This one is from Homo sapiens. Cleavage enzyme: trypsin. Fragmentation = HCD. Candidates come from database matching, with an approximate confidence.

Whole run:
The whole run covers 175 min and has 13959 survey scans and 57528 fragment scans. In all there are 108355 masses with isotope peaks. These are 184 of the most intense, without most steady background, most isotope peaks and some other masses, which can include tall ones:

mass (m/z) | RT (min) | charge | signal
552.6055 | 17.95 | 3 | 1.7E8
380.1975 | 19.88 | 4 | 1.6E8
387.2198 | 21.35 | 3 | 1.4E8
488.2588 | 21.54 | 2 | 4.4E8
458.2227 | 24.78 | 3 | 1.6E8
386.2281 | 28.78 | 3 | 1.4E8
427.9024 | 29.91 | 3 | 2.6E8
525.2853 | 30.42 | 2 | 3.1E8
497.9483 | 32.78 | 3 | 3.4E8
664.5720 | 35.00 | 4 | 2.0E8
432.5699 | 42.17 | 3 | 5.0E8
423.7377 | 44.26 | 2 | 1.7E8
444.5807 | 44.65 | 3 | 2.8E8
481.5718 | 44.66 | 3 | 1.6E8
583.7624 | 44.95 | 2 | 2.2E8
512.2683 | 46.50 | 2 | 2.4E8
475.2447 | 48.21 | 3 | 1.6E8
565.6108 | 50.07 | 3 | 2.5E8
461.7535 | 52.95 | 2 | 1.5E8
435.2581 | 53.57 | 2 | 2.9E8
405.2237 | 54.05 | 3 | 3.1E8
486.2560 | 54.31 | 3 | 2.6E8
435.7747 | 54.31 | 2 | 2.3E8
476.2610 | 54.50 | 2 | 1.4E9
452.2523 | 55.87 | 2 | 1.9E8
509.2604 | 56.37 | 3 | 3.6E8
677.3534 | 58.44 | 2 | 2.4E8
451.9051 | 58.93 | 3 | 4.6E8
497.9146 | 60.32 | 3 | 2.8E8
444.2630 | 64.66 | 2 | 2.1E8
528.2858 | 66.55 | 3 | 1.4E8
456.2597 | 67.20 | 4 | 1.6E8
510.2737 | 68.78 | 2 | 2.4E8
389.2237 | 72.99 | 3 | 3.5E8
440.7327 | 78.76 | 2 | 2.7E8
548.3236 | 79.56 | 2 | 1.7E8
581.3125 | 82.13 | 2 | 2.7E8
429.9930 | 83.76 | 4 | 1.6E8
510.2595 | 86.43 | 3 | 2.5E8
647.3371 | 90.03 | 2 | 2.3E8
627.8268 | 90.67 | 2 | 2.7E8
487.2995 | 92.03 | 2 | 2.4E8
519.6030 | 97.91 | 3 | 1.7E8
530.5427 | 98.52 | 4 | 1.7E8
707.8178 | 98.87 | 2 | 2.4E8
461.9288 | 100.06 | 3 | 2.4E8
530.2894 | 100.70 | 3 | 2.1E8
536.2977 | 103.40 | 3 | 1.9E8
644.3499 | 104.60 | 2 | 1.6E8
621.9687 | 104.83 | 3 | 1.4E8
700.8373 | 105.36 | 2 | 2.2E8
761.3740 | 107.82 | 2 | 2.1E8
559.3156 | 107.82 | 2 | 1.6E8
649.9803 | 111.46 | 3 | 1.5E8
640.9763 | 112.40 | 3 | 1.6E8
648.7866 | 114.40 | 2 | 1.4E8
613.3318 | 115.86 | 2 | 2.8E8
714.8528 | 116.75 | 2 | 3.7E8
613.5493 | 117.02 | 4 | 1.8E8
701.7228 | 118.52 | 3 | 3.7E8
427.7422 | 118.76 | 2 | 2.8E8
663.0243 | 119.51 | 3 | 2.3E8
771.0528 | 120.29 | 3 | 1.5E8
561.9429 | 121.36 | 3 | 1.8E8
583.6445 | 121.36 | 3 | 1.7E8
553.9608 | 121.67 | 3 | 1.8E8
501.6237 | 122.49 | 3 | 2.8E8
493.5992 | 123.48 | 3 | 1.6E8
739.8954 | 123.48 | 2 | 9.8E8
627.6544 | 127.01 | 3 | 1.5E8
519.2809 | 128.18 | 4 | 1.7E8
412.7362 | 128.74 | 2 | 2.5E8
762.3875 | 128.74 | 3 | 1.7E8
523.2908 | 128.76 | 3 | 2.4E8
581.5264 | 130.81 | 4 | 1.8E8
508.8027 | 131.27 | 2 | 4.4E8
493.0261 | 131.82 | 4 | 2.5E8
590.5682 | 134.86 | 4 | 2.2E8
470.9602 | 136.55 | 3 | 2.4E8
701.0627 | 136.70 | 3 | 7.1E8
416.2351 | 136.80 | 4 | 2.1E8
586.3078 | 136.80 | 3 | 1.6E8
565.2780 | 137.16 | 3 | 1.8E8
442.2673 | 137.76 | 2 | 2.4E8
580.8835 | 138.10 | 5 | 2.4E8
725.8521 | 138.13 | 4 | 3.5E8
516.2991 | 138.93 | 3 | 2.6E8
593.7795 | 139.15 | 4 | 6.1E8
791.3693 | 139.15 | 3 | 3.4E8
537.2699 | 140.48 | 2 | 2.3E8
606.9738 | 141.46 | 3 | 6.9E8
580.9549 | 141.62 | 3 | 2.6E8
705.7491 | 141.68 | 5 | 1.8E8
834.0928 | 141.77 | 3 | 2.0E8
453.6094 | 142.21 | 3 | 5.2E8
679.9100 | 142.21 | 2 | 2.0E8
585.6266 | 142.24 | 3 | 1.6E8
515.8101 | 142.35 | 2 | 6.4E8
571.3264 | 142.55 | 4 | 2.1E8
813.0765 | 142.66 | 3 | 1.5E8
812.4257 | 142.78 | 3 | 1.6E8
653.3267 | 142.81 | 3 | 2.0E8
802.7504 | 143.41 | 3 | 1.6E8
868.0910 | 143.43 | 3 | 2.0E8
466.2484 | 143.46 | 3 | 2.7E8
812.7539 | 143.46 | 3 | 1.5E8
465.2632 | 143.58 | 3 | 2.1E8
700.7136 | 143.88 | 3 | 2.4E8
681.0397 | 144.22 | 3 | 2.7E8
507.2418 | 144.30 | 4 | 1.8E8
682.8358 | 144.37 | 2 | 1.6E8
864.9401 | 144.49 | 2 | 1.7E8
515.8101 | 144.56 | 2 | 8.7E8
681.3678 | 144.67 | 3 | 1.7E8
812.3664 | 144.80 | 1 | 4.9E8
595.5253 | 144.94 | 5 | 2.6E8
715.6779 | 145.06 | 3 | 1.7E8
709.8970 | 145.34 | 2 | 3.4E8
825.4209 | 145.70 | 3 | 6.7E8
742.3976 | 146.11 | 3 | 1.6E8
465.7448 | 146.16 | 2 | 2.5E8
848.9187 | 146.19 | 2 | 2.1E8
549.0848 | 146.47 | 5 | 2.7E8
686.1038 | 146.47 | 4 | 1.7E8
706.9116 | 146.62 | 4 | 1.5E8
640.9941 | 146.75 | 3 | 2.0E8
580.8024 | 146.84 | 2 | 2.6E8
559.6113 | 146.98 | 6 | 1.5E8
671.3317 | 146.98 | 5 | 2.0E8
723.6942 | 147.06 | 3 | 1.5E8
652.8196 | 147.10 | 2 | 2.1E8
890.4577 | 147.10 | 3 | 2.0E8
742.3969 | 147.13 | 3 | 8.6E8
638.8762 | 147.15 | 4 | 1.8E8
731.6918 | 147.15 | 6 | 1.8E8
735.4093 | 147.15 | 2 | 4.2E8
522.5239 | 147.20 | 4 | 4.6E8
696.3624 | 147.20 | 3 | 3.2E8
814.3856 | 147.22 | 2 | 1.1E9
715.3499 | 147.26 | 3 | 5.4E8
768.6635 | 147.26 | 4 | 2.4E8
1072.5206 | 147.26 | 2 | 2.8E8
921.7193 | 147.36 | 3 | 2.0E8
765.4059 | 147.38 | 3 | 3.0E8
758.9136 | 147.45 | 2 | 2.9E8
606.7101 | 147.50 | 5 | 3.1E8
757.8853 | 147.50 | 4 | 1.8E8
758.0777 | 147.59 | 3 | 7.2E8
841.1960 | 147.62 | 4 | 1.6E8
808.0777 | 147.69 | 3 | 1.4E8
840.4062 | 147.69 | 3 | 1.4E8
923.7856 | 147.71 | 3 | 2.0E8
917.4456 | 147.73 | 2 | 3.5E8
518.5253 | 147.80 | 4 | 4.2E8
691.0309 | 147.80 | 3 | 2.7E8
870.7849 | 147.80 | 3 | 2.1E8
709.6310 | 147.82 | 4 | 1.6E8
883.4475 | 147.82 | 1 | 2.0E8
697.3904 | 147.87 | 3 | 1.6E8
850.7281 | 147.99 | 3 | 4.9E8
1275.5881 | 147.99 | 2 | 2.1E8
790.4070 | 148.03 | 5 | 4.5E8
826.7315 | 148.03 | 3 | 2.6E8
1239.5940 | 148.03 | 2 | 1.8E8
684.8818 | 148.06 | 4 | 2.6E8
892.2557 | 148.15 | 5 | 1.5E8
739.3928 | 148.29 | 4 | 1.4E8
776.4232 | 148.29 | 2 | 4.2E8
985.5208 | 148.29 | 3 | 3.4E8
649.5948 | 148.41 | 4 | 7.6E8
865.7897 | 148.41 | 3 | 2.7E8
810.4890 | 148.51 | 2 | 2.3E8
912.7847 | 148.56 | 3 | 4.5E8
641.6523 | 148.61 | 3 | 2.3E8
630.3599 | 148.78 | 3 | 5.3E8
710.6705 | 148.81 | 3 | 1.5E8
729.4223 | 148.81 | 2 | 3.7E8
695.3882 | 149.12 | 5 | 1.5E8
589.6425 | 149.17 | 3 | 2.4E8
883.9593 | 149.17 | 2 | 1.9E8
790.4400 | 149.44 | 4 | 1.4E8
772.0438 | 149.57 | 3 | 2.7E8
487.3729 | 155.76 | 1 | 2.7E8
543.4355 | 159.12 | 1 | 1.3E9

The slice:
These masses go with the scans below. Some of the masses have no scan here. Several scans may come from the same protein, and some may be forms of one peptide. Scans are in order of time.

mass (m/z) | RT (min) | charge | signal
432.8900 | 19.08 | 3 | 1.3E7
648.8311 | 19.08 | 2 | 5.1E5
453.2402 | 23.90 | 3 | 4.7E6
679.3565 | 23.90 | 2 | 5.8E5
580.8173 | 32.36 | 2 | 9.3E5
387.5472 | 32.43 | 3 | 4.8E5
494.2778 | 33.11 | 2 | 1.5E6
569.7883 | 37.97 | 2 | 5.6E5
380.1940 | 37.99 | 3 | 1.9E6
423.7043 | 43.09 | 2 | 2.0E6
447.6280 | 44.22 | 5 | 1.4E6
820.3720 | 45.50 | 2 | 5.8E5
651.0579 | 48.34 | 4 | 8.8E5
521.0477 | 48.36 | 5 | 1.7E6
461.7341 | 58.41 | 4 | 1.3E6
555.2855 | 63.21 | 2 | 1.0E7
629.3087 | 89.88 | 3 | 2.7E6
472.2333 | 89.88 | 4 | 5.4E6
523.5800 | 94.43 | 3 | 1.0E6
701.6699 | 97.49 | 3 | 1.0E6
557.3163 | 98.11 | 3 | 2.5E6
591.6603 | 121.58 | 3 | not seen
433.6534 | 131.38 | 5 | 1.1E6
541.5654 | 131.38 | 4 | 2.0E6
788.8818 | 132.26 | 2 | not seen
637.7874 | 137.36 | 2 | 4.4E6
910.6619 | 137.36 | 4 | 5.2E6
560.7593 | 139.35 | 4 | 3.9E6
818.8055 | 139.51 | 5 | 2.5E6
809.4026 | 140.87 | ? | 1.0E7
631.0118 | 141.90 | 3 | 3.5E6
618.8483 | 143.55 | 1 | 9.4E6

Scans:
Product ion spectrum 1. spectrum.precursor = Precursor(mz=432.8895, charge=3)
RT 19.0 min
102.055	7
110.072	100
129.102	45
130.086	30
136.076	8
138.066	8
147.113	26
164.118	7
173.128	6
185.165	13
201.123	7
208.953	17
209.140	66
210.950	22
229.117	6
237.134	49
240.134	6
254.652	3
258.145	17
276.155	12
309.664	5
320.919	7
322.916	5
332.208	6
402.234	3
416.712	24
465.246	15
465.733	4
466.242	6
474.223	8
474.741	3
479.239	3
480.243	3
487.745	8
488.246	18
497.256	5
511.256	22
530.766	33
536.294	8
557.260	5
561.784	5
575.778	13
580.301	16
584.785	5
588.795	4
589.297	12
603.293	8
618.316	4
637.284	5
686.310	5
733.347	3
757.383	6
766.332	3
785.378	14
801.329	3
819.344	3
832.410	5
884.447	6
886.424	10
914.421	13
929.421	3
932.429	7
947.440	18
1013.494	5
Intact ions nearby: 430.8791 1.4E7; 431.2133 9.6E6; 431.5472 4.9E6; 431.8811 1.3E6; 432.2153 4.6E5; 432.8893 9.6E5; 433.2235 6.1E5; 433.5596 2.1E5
Assignment: HVIDVDRGEEK - 99%
Interpreted peaks: {"102.055": "immonium E", "110.072": "immonium H", "129.102": "y1-H2O", "130.086": "y1-NH3", "147.113": "y1", "201.123": "int. ID-CO", "209.140": "a2", "229.117": "int. ID", "237.134": "b2", "258.145": "y2-H2O", "276.155": "y2", "309.664": "y5++", "332.208": "b3-H2O", "416.712": "y7++", "465.246": "b4", "474.223": "y8++", "511.256": "b9++", "530.766": "y9++", "575.778": "b10++", "580.301": "y10++", "618.316": "y5", "733.347": "y6", "832.410": "y7", "947.440": "y8"}

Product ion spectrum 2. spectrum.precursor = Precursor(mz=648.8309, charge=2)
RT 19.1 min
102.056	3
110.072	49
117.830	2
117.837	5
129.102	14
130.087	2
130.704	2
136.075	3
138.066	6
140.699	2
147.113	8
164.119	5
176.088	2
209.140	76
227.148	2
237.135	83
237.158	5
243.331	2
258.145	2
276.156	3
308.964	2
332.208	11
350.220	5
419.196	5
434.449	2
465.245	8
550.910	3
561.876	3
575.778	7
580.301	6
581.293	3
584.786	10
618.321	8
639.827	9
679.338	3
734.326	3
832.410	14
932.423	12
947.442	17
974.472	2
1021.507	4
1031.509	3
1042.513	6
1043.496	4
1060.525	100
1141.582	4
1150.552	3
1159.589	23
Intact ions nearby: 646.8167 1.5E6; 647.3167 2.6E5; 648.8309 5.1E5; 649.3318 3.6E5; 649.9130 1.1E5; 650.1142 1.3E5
Same neutral mass as scan 1, at another charge and at about the same time. The peaks in common include that scan's b4, b10++, y1, y2, y5, y7, y8 and y10++.
Assignment: HVIDVDRGEEK - 99%
Interpreted peaks: {"102.056": "immonium E", "110.072": "immonium H", "129.102": "y1-H2O", "130.087": "y1-NH3", "147.113": "y1", "209.140": "a2", "237.135": "b2", "258.145": "y2-H2O", "276.156": "y2", "332.208": "b3-H2O", "350.220": "b3", "465.245": "b4", "575.778": "b10++", "580.301": "y10++", "618.321": "y5", "639.827": "parent-H2O++", "679.338": "b6", "832.410": "y7", "947.442": "y8", "1021.507": "b9", "1042.513": "y9-H2O", "1043.496": "y9-NH3", "1060.525": "y9", "1141.582": "y10-H2O", "1150.552": "b10", "1159.589": "y10"}

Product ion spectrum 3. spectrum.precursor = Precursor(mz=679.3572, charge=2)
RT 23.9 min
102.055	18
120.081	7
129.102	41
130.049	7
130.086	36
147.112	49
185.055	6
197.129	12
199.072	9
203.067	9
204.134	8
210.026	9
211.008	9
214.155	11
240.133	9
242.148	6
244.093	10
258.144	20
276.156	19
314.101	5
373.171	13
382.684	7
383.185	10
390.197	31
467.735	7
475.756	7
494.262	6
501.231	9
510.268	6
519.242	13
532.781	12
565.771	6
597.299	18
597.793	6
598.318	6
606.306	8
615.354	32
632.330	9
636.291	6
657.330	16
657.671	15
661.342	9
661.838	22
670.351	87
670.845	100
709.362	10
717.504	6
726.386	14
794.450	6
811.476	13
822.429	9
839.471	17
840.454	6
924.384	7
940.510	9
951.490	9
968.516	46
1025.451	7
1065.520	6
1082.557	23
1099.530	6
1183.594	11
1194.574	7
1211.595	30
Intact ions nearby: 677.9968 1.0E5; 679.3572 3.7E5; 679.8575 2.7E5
Assignment: QLERAQLENEK - 99%
Interpreted peaks: {"102.055": "immonium E", "129.102": "y1-H2O", "130.086": "y1-NH3", "147.112": "y1", "214.155": "a2", "242.148": "b2", "244.093": "int. EN", "258.144": "y2-H2O", "276.156": "y2", "373.171": "y3-NH3", "390.197": "y3", "475.756": "b8-H2O++", "494.262": "y8++", "501.231": "y4-H2O", "510.268": "b4-NH3", "519.242": "y4", "532.781": "b9-H2O++", "597.299": "b10-H2O++", "597.793": "b10-NH3++", "606.306": "b10++", "632.330": "y5", "670.351": "parent-H2O++", "670.845": "parent-NH3++", "709.362": "b6-NH3", "726.386": "b6", "811.476": "a7", "839.471": "b7", "951.490": "b8-NH3", "968.516": "b8", "1065.520": "b9-NH3", "1082.557": "b9", "1099.530": "y9-NH3", "1194.574": "b10-NH3", "1211.595": "b10"}

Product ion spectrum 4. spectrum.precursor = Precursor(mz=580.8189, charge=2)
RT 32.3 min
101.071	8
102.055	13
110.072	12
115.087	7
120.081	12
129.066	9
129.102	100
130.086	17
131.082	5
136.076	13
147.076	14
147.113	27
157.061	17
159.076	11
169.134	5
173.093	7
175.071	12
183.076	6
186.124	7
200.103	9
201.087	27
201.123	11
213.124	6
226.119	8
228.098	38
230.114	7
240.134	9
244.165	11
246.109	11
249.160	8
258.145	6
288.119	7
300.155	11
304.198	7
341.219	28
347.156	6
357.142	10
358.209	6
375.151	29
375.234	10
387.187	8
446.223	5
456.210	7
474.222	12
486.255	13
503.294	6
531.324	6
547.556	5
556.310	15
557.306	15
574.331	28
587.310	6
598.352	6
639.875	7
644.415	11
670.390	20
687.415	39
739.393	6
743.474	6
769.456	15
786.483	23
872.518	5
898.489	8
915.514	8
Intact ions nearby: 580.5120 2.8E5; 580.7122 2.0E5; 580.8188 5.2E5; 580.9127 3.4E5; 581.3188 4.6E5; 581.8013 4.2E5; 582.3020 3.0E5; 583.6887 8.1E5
Assignment: SSAEVIAQAR[Deamidated]K - 90%
Interpreted peaks: {"101.071": "immonium Q", "102.055": "immonium E", "129.102": "y1-H2O", "130.086": "y1-NH3", "131.082": "int. SA-CO", "147.076": "a2", "147.113": "y1", "157.061": "b2-H2O", "159.076": "int. SA", "173.093": "int. AE-CO", "175.071": "b2", "183.076": "int. AE-H2O", "200.103": "int. AQ", "201.087": "int. AE", "228.098": "b3-H2O", "246.109": "b3", "288.119": "int. SAE", "300.155": "int. AEV", "304.198": "y2", "347.156": "a4", "357.142": "b4-H2O", "358.209": "y3-NH3", "375.151": "b4", "375.234": "y3", "387.187": "int. SAEV", "446.223": "a5", "456.210": "b5-H2O", "474.222": "b5", "503.294": "y4", "557.306": "y5-NH3", "574.331": "y5", "587.310": "b6", "670.390": "y6-NH3", "687.415": "y6", "769.456": "y7-NH3", "786.483": "y7"}

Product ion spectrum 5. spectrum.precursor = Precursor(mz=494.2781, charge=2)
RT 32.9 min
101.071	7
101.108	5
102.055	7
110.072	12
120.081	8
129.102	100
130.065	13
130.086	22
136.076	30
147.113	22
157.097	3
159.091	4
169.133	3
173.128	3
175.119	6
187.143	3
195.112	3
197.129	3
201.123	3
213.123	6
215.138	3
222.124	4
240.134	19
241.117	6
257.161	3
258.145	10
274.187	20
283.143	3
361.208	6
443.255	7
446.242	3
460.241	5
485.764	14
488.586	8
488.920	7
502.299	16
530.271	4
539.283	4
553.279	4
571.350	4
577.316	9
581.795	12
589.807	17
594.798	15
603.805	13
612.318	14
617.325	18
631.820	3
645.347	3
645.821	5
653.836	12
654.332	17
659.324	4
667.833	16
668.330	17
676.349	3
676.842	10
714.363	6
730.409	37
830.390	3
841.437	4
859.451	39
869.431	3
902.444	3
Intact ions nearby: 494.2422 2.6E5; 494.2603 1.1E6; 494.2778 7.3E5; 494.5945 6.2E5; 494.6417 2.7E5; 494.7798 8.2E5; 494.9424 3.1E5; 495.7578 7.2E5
Assignment: KEIDVEVR - 99%
Interpreted peaks: {"101.108": "a1", "102.055": "immonium E", "175.119": "y1", "240.134": "b2-H2O", "241.117": "b2-NH3", "257.161": "y2-NH3", "258.145": "b2", "274.187": "y2", "485.764": "parent-NH3++", "502.299": "y4", "617.325": "y5", "714.363": "b6", "730.409": "y6", "841.437": "y7-H2O", "859.451": "y7"}

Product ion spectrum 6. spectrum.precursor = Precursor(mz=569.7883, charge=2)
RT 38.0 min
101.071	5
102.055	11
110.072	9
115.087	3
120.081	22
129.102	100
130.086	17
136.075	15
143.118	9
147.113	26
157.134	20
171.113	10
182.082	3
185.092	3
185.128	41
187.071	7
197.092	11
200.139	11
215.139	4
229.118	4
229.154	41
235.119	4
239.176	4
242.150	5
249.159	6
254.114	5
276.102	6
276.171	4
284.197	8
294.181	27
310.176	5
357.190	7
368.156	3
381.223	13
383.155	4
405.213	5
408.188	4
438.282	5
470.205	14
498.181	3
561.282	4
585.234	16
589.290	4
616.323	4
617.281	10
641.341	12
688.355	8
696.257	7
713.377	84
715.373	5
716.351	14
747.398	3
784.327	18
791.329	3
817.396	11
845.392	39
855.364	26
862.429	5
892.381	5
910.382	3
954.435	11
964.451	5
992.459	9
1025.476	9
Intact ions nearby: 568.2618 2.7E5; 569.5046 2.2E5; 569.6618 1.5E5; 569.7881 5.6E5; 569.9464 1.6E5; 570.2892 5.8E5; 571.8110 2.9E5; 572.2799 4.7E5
Assignment: SRGC[Carbamidomethyl]GVVEFK - 90%
Interpreted peaks: {"102.055": "immonium E", "120.081": "immonium F", "129.102": "y1-H2O", "130.086": "y1-NH3", "147.113": "y1", "276.171": "y2-H2O", "294.181": "y2", "405.213": "y3-H2O", "589.290": "a6", "617.281": "b6", "688.355": "a7", "716.351": "b7", "817.396": "a8", "845.392": "b8", "992.459": "b9"}

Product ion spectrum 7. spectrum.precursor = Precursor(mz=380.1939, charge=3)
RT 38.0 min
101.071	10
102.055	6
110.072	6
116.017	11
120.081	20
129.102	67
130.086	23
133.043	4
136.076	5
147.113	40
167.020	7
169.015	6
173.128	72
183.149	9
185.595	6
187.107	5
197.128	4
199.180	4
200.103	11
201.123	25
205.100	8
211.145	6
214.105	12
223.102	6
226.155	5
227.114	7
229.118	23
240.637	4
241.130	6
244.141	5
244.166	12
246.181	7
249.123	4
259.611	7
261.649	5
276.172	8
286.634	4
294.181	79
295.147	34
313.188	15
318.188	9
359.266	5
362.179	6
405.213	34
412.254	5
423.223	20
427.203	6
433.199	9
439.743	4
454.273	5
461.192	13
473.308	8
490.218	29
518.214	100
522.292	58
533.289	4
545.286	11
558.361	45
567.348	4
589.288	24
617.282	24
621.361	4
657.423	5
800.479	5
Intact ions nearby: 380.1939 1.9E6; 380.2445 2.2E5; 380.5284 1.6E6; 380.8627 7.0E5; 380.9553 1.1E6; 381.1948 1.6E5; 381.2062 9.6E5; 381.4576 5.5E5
The same neutral mass as scan 6, at another charge and at about the same time. The peaks in common include that scan's b6, y1 and y2.
Assignment: SRGC[Carbamidomethyl]GVVEFK - 99%
Interpreted peaks: {"102.055": "immonium E", "120.081": "immonium F", "129.102": "y1-H2O", "130.086": "y1-NH3", "133.043": "immonium C(cam)", "147.113": "y1", "201.123": "int. VE-CO", "227.114": "b2-NH3", "229.118": "int. VE", "244.141": "b2", "259.611": "b5++", "261.649": "y4++", "276.172": "y2-H2O", "294.181": "y2", "405.213": "y3-H2O", "423.223": "y3", "433.199": "a4", "461.192": "b4", "490.218": "a5", "518.214": "b5", "522.292": "y4", "589.288": "a6", "617.282": "b6", "621.361": "y5"}

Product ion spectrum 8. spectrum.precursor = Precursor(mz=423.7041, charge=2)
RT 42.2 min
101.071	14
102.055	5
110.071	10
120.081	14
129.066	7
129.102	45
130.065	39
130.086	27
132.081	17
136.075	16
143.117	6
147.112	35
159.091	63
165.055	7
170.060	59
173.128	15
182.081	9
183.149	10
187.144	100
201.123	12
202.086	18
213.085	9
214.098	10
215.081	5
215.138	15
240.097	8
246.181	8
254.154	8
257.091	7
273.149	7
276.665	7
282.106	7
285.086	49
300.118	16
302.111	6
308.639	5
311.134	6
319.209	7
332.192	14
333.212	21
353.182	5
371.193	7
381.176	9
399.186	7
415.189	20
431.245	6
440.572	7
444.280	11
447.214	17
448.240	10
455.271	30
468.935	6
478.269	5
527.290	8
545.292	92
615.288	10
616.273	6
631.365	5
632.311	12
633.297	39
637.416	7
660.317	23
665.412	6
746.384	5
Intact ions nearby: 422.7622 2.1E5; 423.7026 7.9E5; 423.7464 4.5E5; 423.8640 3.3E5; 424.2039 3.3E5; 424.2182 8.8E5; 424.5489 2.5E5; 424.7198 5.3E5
Assignment: WDPDSVK - 99%
Interpreted peaks: {"129.102": "y1-H2O", "130.086": "y1-NH3", "147.112": "y1", "159.091": "immonium W", "246.181": "y2", "273.149": "y5++", "282.106": "int. PDS-H2O", "300.118": "int. PDS", "302.111": "b2", "333.212": "y3", "399.186": "int. PDSV", "415.189": "parent-NH3++", "448.240": "y4", "545.292": "y5", "660.317": "y6"}

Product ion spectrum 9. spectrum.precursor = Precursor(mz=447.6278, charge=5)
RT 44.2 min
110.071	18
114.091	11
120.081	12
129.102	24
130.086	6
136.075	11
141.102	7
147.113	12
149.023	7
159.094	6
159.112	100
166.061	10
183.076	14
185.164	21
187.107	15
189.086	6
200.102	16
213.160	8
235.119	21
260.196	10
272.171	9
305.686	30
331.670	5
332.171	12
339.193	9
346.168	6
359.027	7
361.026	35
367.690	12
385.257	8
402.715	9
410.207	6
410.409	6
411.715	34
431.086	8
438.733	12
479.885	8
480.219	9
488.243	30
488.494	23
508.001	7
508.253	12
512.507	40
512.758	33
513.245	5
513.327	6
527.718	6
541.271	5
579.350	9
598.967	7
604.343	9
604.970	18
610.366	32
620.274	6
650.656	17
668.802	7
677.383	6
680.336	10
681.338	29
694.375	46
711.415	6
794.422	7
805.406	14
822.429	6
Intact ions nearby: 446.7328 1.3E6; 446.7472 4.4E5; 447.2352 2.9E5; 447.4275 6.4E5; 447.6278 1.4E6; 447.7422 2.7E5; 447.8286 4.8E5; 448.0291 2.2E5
Assignment: SVPHEEYRSHDGKTPQLPR picked at isotope +1 - 80%
Interpreted peaks: {"110.071": "immonium H", "136.075": "immonium Y", "159.112": "a2", "187.107": "b2", "272.171": "y2", "305.686": "y5++", "385.257": "y3", "410.207": "y17^5", "410.409": "y17^5 iso1", "604.970": "y15+++", "610.366": "y5", "650.656": "y16+++", "711.415": "y6"}

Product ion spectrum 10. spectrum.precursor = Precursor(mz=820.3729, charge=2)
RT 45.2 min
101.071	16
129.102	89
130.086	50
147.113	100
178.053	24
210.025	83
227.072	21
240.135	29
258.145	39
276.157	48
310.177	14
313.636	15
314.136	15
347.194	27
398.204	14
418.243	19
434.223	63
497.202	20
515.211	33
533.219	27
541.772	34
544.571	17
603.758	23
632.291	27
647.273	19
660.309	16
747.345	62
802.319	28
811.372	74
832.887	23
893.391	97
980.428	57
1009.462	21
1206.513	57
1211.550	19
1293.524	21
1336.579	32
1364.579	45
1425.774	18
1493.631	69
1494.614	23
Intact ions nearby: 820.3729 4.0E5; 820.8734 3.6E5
Assignment: GC[Carbamidomethyl]GTVRFDSPESAEK - 99%
Interpreted peaks: {"129.102": "y1-H2O", "130.086": "y1-NH3", "147.113": "y1", "258.145": "y2-H2O", "276.157": "y2", "314.136": "int. SPE", "347.194": "y3", "434.223": "y4", "603.758": "b11++", "647.273": "b12++", "660.309": "y6", "747.345": "y7", "811.372": "parent-H2O++", "893.391": "b8", "980.428": "b9", "1009.462": "y9", "1206.513": "b11", "1364.579": "b13", "1493.631": "b14"}

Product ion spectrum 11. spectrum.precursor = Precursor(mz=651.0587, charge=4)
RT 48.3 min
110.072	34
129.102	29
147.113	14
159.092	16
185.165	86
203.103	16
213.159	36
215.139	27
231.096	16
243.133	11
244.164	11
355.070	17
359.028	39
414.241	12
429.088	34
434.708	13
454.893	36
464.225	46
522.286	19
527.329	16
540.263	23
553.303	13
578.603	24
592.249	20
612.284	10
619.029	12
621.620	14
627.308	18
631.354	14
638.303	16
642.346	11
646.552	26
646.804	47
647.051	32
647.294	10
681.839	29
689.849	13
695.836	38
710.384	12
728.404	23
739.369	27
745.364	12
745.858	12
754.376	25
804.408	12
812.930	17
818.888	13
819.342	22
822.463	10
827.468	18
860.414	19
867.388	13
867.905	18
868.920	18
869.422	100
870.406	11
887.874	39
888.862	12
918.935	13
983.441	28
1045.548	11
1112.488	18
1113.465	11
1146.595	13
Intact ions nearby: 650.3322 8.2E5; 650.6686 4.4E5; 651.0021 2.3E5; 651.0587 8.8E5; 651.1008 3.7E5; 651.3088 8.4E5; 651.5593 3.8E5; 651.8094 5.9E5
Assignment: RVSALNSVHC[Carbamidomethyl]EHVEDEGESRYK - 99%
Interpreted peaks: {"110.072": "immonium H", "129.102": "y1-H2O", "147.113": "y1", "414.241": "b4", "434.708": "y7++", "464.225": "b12+++", "527.329": "b5", "540.263": "b14+++", "553.303": "y4", "578.603": "b15+++", "592.249": "y14+++", "621.620": "b16+++", "627.308": "b11++", "646.552": "parent-H2O++++", "646.804": "parent-NH3++++", "647.051": "parent-NH3++++ iso1", "695.836": "b12++", "710.384": "b7-H2O", "728.404": "b7", "739.369": "y6", "745.364": "b13++", "819.342": "y13++", "827.468": "b8", "867.388": "b15++", "887.874": "y14++", "983.441": "y8", "1112.488": "y9"}

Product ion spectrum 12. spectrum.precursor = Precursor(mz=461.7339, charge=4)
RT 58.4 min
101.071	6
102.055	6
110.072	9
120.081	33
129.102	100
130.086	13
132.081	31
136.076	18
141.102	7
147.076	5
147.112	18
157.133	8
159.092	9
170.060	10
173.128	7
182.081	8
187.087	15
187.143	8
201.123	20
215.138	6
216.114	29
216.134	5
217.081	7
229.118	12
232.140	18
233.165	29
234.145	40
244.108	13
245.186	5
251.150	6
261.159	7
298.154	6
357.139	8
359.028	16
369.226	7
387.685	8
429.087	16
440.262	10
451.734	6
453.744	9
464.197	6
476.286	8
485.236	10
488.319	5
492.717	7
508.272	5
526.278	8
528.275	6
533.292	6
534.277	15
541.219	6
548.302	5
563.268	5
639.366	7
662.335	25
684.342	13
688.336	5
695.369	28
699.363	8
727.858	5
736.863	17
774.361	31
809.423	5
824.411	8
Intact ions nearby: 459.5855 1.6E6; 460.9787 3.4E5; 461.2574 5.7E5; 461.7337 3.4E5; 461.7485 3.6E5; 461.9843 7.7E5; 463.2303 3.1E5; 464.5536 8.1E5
Assignment: unidentified

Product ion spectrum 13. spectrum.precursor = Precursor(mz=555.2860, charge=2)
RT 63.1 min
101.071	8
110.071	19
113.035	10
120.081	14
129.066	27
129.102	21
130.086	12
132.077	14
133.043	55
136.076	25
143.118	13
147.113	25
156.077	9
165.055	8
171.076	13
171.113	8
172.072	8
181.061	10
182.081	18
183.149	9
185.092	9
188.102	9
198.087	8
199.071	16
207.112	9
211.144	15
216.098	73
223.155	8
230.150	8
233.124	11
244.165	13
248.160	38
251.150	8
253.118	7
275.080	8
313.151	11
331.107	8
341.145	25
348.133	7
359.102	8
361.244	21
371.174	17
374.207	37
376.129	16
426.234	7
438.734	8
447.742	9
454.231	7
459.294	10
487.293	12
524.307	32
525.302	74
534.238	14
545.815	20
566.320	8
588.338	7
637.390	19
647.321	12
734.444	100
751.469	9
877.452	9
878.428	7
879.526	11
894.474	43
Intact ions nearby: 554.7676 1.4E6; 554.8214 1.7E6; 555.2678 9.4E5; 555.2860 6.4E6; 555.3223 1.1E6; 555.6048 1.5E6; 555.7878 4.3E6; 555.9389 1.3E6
Assignment: TNC[Carbamidomethyl]PLYITK - 99%
Interpreted peaks: {"129.102": "y1-H2O", "130.086": "y1-NH3", "133.043": "immonium C(cam)", "136.076": "immonium Y", "147.113": "y1", "183.149": "int. PL-CO", "188.102": "a2", "198.087": "b2-H2O", "199.071": "b2-NH3", "211.144": "int. PL", "216.098": "b2", "230.150": "y2-H2O", "248.160": "y2", "275.080": "int. NC[Carbamidomethyl]", "348.133": "a3", "359.102": "b3-NH3", "361.244": "y3", "371.174": "int. C[Carbamidomethyl]PL", "374.207": "int. PLY", "376.129": "b3", "438.734": "y7-H2O++", "447.742": "y7++", "487.293": "int. PLYI", "524.307": "y4", "534.238": "int. C[Carbamidomethyl]PLY", "588.338": "int. PLYIT", "637.390": "y5", "734.444": "y6", "877.452": "y7-NH3", "894.474": "y7"}

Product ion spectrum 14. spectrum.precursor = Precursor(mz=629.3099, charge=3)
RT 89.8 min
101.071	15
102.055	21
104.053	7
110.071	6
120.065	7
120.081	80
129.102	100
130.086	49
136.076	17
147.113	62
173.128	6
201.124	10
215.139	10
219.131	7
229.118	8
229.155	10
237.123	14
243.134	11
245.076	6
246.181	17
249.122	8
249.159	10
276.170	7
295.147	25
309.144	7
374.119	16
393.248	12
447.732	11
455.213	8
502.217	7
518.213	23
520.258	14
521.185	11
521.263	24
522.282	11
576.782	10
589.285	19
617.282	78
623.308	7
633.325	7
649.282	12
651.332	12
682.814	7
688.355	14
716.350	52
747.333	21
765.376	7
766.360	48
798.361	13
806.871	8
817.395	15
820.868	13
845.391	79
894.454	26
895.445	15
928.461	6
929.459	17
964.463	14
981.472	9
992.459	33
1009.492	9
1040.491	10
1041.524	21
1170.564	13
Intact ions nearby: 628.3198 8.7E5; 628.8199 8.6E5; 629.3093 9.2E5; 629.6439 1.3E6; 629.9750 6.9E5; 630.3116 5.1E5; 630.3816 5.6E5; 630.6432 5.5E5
Against scan 6, the neutral mass is about 747.35 Da heavier. Shared peaks include scan 6's b6, b7, b8, b9 and y1. Shifted by that mass: scan 6's y2 to 1041.524 (y8 here).
Assignment: SRGC[Carbamidomethyl]GVVEFKDEEFVK - 99%
Interpreted peaks: {"102.055": "immonium E", "120.081": "immonium F", "129.102": "y1-H2O", "130.086": "y1-NH3", "147.113": "y1", "201.124": "int. VE-CO", "229.118": "int. VE", "229.155": "y2-NH3", "245.076": "int. DE", "246.181": "y2", "276.170": "int. FK", "309.144": "b6++", "374.119": "int. DEE", "393.248": "y3", "447.732": "y7++", "502.217": "int. KDEE", "518.213": "b5", "521.185": "int. DEEF", "521.263": "y8++", "576.782": "y9-H2O++", "589.285": "a6", "617.282": "b6", "623.308": "parent-H2O+++", "633.325": "y5-H2O", "651.332": "y5", "682.814": "b12++", "688.355": "a7", "716.350": "b7", "747.333": "b13++", "766.360": "y6", "817.395": "a8", "820.868": "b14++", "845.391": "b8", "894.454": "y7", "964.463": "a9", "992.459": "b9", "1041.524": "y8", "1170.564": "y9"}

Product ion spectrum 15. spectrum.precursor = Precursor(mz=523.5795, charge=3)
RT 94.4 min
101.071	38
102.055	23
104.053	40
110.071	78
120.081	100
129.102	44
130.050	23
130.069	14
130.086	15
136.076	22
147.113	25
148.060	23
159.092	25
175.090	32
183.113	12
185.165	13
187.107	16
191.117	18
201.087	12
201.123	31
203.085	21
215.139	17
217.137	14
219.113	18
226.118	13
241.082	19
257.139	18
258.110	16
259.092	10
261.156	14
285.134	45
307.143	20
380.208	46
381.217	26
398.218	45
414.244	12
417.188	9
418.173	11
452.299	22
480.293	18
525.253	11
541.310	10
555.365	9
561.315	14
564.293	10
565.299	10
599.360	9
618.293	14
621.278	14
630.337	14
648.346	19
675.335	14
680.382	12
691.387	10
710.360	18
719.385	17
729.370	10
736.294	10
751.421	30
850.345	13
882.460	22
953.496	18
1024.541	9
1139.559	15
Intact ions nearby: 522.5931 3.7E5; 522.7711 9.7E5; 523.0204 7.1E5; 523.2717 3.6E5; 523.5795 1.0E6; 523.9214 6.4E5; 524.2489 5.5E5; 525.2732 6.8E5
Assignment: SRGLFSANDWQC[Carbamidomethyl]K - 99%
Interpreted peaks: {"101.071": "immonium Q", "120.081": "immonium F", "129.102": "y1-H2O", "130.086": "y1-NH3", "147.113": "y1", "159.092": "immonium W", "307.143": "y2", "414.244": "b4", "417.188": "y3-H2O", "418.173": "y3-NH3", "561.315": "b5", "621.278": "y4", "630.337": "b6-H2O", "648.346": "b6", "691.387": "a7", "719.385": "b7", "736.294": "y5", "850.345": "y6"}

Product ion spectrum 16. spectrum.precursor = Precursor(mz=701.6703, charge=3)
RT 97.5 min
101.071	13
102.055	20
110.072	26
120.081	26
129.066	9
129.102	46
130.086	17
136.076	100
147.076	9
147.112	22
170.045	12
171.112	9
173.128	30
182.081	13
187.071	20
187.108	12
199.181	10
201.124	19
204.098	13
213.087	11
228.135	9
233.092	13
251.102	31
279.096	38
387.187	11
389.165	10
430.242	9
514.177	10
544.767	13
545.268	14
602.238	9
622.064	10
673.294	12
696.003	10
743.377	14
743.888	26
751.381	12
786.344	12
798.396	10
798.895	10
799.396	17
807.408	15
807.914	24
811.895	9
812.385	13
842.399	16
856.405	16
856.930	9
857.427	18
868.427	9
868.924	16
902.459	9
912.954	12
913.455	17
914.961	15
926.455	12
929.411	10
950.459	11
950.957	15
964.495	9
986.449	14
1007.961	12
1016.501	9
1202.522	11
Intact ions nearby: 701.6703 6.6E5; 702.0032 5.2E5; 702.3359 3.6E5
Assignment: YDLSGRPLNIKEDPDGENA - 90%
Interpreted peaks: {"102.055": "immonium E", "136.076": "immonium Y", "187.071": "y2-NH3", "204.098": "y2", "251.102": "a2", "279.096": "b2", "602.238": "y6", "696.003": "parent-NH3+++", "751.381": "b13++", "856.405": "y16++", "857.427": "b15++", "902.459": "b8", "912.954": "y17++", "913.455": "y17++ iso1", "950.459": "b17++", "950.957": "b17++ iso1", "1016.501": "b9"}

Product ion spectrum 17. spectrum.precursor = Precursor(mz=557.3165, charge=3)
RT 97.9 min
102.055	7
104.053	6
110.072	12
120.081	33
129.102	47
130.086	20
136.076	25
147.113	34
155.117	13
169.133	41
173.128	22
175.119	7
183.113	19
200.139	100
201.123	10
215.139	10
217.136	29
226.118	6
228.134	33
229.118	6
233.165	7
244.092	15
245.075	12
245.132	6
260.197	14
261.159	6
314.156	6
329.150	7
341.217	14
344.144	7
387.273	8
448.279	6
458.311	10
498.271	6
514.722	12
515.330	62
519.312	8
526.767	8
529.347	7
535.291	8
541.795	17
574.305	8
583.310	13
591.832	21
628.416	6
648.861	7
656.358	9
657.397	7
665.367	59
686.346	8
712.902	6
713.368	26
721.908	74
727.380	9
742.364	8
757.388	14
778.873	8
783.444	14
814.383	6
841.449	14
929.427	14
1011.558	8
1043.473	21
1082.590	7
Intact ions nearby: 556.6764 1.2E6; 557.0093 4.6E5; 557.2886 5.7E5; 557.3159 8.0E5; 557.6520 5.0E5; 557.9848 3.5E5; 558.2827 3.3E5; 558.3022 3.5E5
Assignment: NLLFLQREHASTLK - 99%
Interpreted peaks: {"102.055": "immonium E", "110.072": "immonium H", "120.081": "immonium F", "129.102": "y1-H2O", "130.086": "y1-NH3", "147.113": "y1", "200.139": "a2", "215.139": "int. TL", "228.134": "b2", "233.165": "int. LF-CO", "260.197": "y2", "261.159": "int. LF", "341.217": "b3", "448.279": "y4", "519.312": "y5", "535.291": "y9++", "591.832": "y10++", "656.358": "y11-H2O++", "665.367": "y11++", "712.902": "y12-H2O++", "721.908": "y12++"}

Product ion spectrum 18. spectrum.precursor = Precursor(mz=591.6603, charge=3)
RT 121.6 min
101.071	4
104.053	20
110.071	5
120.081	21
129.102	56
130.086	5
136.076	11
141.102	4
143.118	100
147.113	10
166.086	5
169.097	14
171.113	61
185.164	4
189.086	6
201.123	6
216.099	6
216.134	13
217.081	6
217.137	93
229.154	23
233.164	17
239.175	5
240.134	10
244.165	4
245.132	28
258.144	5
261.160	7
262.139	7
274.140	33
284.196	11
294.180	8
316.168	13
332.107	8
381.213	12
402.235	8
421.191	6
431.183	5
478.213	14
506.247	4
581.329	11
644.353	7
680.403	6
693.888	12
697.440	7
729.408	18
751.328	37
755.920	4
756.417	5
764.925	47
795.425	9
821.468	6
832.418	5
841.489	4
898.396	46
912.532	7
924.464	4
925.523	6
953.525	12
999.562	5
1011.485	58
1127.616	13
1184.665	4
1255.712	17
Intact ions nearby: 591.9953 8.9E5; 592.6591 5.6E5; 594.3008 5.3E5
Assignment: MLAAVSRVLSGASQKPAS - 99%
Interpreted peaks: {"101.071": "immonium Q", "104.053": "immonium M", "216.099": "int. SGA", "217.137": "a2", "240.134": "int. AVS-H2O", "245.132": "b2", "258.144": "int. AVS", "274.140": "y3", "316.168": "b3", "402.235": "y4", "644.353": "y13++", "693.888": "y14++", "729.408": "b7", "755.920": "y16-H2O++", "756.417": "y16-NH3++", "764.925": "y16++", "821.468": "y17++", "832.418": "y9"}

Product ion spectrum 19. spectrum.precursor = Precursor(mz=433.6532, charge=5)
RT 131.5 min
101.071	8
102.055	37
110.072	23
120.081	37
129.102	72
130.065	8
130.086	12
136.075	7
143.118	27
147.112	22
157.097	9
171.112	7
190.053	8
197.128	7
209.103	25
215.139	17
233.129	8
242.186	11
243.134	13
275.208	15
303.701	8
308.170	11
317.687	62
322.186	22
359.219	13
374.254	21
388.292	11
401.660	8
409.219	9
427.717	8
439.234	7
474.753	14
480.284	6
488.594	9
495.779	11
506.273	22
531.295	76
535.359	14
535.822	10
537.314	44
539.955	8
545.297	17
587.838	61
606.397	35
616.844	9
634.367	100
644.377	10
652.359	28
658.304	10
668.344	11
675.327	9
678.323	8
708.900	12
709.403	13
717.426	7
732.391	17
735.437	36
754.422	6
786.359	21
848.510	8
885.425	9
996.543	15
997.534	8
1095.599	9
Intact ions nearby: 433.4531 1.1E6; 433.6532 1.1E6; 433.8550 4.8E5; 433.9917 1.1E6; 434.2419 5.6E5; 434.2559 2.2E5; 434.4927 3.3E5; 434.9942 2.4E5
Assignment: LAHVGEVRAQLLELPYARK picked at isotope +1 - 99%
Interpreted peaks: {"101.071": "immonium Q", "102.055": "immonium E", "110.072": "immonium H", "129.102": "y1-H2O", "130.086": "y1-NH3", "136.075": "immonium Y", "147.112": "y1", "308.170": "int. AHV", "317.687": "y5++", "322.186": "b3", "374.254": "y3", "531.295": "b10++", "537.314": "y4", "587.838": "b11++", "634.367": "y5", "644.377": "b12++", "708.900": "b13++", "709.403": "b13++ iso1"}

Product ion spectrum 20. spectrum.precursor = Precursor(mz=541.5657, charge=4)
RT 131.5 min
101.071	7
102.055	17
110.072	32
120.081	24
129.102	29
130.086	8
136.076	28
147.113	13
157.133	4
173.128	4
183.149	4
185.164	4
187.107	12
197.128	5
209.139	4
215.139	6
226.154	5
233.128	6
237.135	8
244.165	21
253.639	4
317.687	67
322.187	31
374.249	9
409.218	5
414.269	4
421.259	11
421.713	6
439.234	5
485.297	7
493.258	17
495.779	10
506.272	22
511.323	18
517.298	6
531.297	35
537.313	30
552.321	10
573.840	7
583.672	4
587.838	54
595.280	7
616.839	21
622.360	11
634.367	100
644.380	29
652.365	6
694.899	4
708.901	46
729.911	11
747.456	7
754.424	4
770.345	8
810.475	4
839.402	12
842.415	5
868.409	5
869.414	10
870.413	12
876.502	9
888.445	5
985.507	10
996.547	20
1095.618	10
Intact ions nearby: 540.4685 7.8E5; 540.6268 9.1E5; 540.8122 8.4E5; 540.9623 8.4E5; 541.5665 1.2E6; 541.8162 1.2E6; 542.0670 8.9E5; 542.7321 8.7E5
Assignment: LAHVGEVRAQLLELPYARK - 99%
Interpreted peaks: {"101.071": "immonium Q", "102.055": "immonium E", "110.072": "immonium H", "129.102": "y1-H2O", "130.086": "y1-NH3", "136.076": "immonium Y", "147.113": "y1", "157.133": "a2", "209.139": "int. HV-CO", "237.135": "int. HV", "317.687": "y5++", "322.187": "b3", "374.249": "y3", "421.259": "b4", "531.297": "b10++", "537.313": "y4", "587.838": "b11++", "634.367": "y5", "644.380": "b12++", "708.901": "b13++", "747.456": "y6"}

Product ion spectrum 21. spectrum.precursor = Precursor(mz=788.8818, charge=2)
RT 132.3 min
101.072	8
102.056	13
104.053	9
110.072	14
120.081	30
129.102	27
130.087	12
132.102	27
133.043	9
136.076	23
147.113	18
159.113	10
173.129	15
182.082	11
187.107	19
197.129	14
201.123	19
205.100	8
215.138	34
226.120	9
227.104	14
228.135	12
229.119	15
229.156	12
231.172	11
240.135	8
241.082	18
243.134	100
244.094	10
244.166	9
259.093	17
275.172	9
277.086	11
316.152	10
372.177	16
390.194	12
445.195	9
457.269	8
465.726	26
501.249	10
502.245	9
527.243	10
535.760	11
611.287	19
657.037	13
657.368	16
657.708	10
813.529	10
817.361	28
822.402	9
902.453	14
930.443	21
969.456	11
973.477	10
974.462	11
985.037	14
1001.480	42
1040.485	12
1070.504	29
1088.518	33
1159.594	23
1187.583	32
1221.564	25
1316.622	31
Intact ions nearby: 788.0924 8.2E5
Assignment: DRMVNSNLASVEEL - 99%
Interpreted peaks: {"102.056": "immonium E", "104.053": "immonium M", "132.102": "y1", "243.134": "y2-H2O", "316.152": "int. SVE", "372.177": "y3-H2O", "445.195": "int. SVEE", "465.726": "b8++", "501.249": "b9++", "502.245": "b4", "535.760": "b10-H2O++", "817.361": "b7", "902.453": "a8", "930.443": "b8", "1001.480": "b9", "1070.504": "b10-H2O", "1088.518": "b10", "1159.594": "a11", "1187.583": "b11", "1316.622": "b12"}

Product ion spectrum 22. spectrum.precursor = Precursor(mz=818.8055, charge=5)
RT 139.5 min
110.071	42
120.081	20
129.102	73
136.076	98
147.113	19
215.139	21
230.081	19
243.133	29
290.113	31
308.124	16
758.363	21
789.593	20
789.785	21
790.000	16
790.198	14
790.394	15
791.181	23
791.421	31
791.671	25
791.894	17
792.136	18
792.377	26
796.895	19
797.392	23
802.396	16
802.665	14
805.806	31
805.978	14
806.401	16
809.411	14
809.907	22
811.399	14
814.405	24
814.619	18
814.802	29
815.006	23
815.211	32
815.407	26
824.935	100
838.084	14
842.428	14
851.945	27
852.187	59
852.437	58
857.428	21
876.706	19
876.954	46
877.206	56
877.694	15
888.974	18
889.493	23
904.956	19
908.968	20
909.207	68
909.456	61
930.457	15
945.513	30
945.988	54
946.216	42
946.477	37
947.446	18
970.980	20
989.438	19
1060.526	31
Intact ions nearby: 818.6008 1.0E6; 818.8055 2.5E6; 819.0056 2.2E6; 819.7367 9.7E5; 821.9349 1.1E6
Assignment: GSYM[Oxidation]EVEDNRSQVETDDLILKPGVVHVIDVDRGEEK picked at isotope +3 - 55%
Interpreted peaks: {"110.071": "immonium H", "129.102": "y1-H2O", "136.076": "immonium Y", "147.113": "y1", "290.113": "b3-H2O", "308.124": "b3", "814.405": "y7-H2O", "814.802": "parent-NH3^5", "815.006": "parent-NH3^5 iso1", "815.211": "parent-NH3^5 iso2", "815.407": "parent-NH3^5 iso3", "824.935": "y15++", "947.446": "y8", "1060.526": "y9"}

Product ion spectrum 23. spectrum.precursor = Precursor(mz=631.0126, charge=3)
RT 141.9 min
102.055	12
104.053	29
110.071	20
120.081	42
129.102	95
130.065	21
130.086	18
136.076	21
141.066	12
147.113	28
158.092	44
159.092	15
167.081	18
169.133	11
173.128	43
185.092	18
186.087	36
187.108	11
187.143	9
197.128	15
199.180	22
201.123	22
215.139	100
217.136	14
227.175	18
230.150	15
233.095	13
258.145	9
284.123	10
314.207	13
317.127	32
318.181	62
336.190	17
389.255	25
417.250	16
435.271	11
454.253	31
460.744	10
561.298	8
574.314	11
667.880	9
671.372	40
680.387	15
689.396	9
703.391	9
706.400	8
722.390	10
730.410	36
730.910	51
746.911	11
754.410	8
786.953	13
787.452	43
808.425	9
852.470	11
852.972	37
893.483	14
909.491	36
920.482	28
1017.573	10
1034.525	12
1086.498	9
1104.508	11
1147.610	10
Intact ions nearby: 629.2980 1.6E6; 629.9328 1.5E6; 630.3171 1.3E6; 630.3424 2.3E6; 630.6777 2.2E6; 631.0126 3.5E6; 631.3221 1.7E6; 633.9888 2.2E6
Assignment: NAMITVLENTIKEREK picked at isotope +2 - 90%
Interpreted peaks: {"102.055": "immonium E", "104.053": "immonium M", "129.102": "y1-H2O", "130.086": "y1-NH3", "147.113": "y1", "158.092": "a2", "186.087": "b2", "258.145": "y2-H2O", "314.207": "int. ITV", "317.127": "b3", "561.298": "y4", "689.396": "y5", "730.410": "y12++", "730.910": "y12++ iso1", "786.953": "y13++", "787.452": "y13++ iso1", "852.470": "y14++", "852.972": "y14++ iso1", "1017.573": "y8"}

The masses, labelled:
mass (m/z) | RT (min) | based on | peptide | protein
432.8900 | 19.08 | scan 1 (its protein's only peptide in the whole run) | HVIDVDRGEEK | AQP4 (rests on one peptide)
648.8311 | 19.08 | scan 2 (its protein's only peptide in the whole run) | HVIDVDRGEEK | AQP4 (rests on one peptide)
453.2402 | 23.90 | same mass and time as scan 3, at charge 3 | QLERAQLENEK | RDX
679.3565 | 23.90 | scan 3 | QLERAQLENEK | RDX
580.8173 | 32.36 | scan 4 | SSAEVIAQAR[Deamidated]K | DPYSL2
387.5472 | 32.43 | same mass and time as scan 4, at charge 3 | SSAEVIAQAR[Deamidated]K | DPYSL2
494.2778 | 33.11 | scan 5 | KEIDVEVR | PDHA1
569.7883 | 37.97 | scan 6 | SRGC[Carbamidomethyl]GVVEFK | MYEF2
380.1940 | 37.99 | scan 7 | SRGC[Carbamidomethyl]GVVEFK | MYEF2
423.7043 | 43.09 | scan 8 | WDPDSVK | DPYSL2
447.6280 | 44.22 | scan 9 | SVPHEEYRSHDGKTPQLPR picked at isotope +1 (uncertain) | MYEF2, if the peptide is right
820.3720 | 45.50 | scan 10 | GC[Carbamidomethyl]GTVRFDSPESAEK | MYEF2
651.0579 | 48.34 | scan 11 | RVSALNSVHC[Carbamidomethyl]EHVEDEGESRYK | ACACA
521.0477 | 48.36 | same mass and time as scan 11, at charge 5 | RVSALNSVHC[Carbamidomethyl]EHVEDEGESRYK | ACACA
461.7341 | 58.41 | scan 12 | unknown | -
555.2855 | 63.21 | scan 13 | TNC[Carbamidomethyl]PLYITK | DPYSL2
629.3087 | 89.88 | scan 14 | SRGC[Carbamidomethyl]GVVEFKDEEFVK | MYEF2
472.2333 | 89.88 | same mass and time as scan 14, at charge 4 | SRGC[Carbamidomethyl]GVVEFKDEEFVK | MYEF2
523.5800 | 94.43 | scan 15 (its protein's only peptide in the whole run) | SRGLFSANDWQC[Carbamidomethyl]K | ZRANB2 (rests on one peptide)
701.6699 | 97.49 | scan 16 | YDLSGRPLNIKEDPDGENA | MYEF2
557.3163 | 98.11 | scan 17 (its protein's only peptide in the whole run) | NLLFLQREHASTLK | CCDC92 (rests on one peptide)
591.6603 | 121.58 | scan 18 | MLAAVSRVLSGASQKPAS | PDHA1
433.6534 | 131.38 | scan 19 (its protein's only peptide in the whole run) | LAHVGEVRAQLLELPYARK picked at isotope +1 | SERPINB9 (rests on one peptide)
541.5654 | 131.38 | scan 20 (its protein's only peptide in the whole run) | LAHVGEVRAQLLELPYARK | SERPINB9 (rests on one peptide)
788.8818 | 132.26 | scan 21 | DRMVNSNLASVEEL | PDHA1
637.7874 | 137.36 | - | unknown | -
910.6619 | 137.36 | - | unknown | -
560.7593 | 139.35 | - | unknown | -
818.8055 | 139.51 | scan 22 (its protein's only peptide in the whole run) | GSYM[Oxidation]EVEDNRSQVETDDLILKPGVVHVIDVDRGEEK picked at isotope +3 (uncertain) | AQP4, if the peptide is right (rests on one peptide)
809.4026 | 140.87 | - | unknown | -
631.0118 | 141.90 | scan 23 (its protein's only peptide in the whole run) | NAMITVLENTIKEREK picked at isotope +2 | CCDC92 (rests on one peptide)
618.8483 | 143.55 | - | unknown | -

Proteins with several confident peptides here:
- Scans 4, 8 and 13: 3 peptides of Dihydropyrimidinase-related protein 2 (DPYSL2, Q16555). These scans cover residues 246-254, 259-269 and 412-418 of its 572 residues.
- Scans 5, 18 and 21: 3 peptides of Pyruvate dehydrogenase E1 component subunit alpha, somatic form, mitochondrial (PDHA1, P08559). These scans cover residues 4-21 and 322-343 of its 390 residues.
- Scans 6, 7, 10, 14 and 16: 4 peptides of Myelin expression factor 2 (MYEF2, Q9P2K5). These scans cover residues 140-155, 164-182 and 563-577 of its 600 residues. Scan 9 may belong here too.
- Scans 17 and 23: 2 peptides of Coiled-coil domain-containing protein 92 (CCDC92, Q53HC0). These scans cover residues 33-46 and 113-128 of its 331 residues.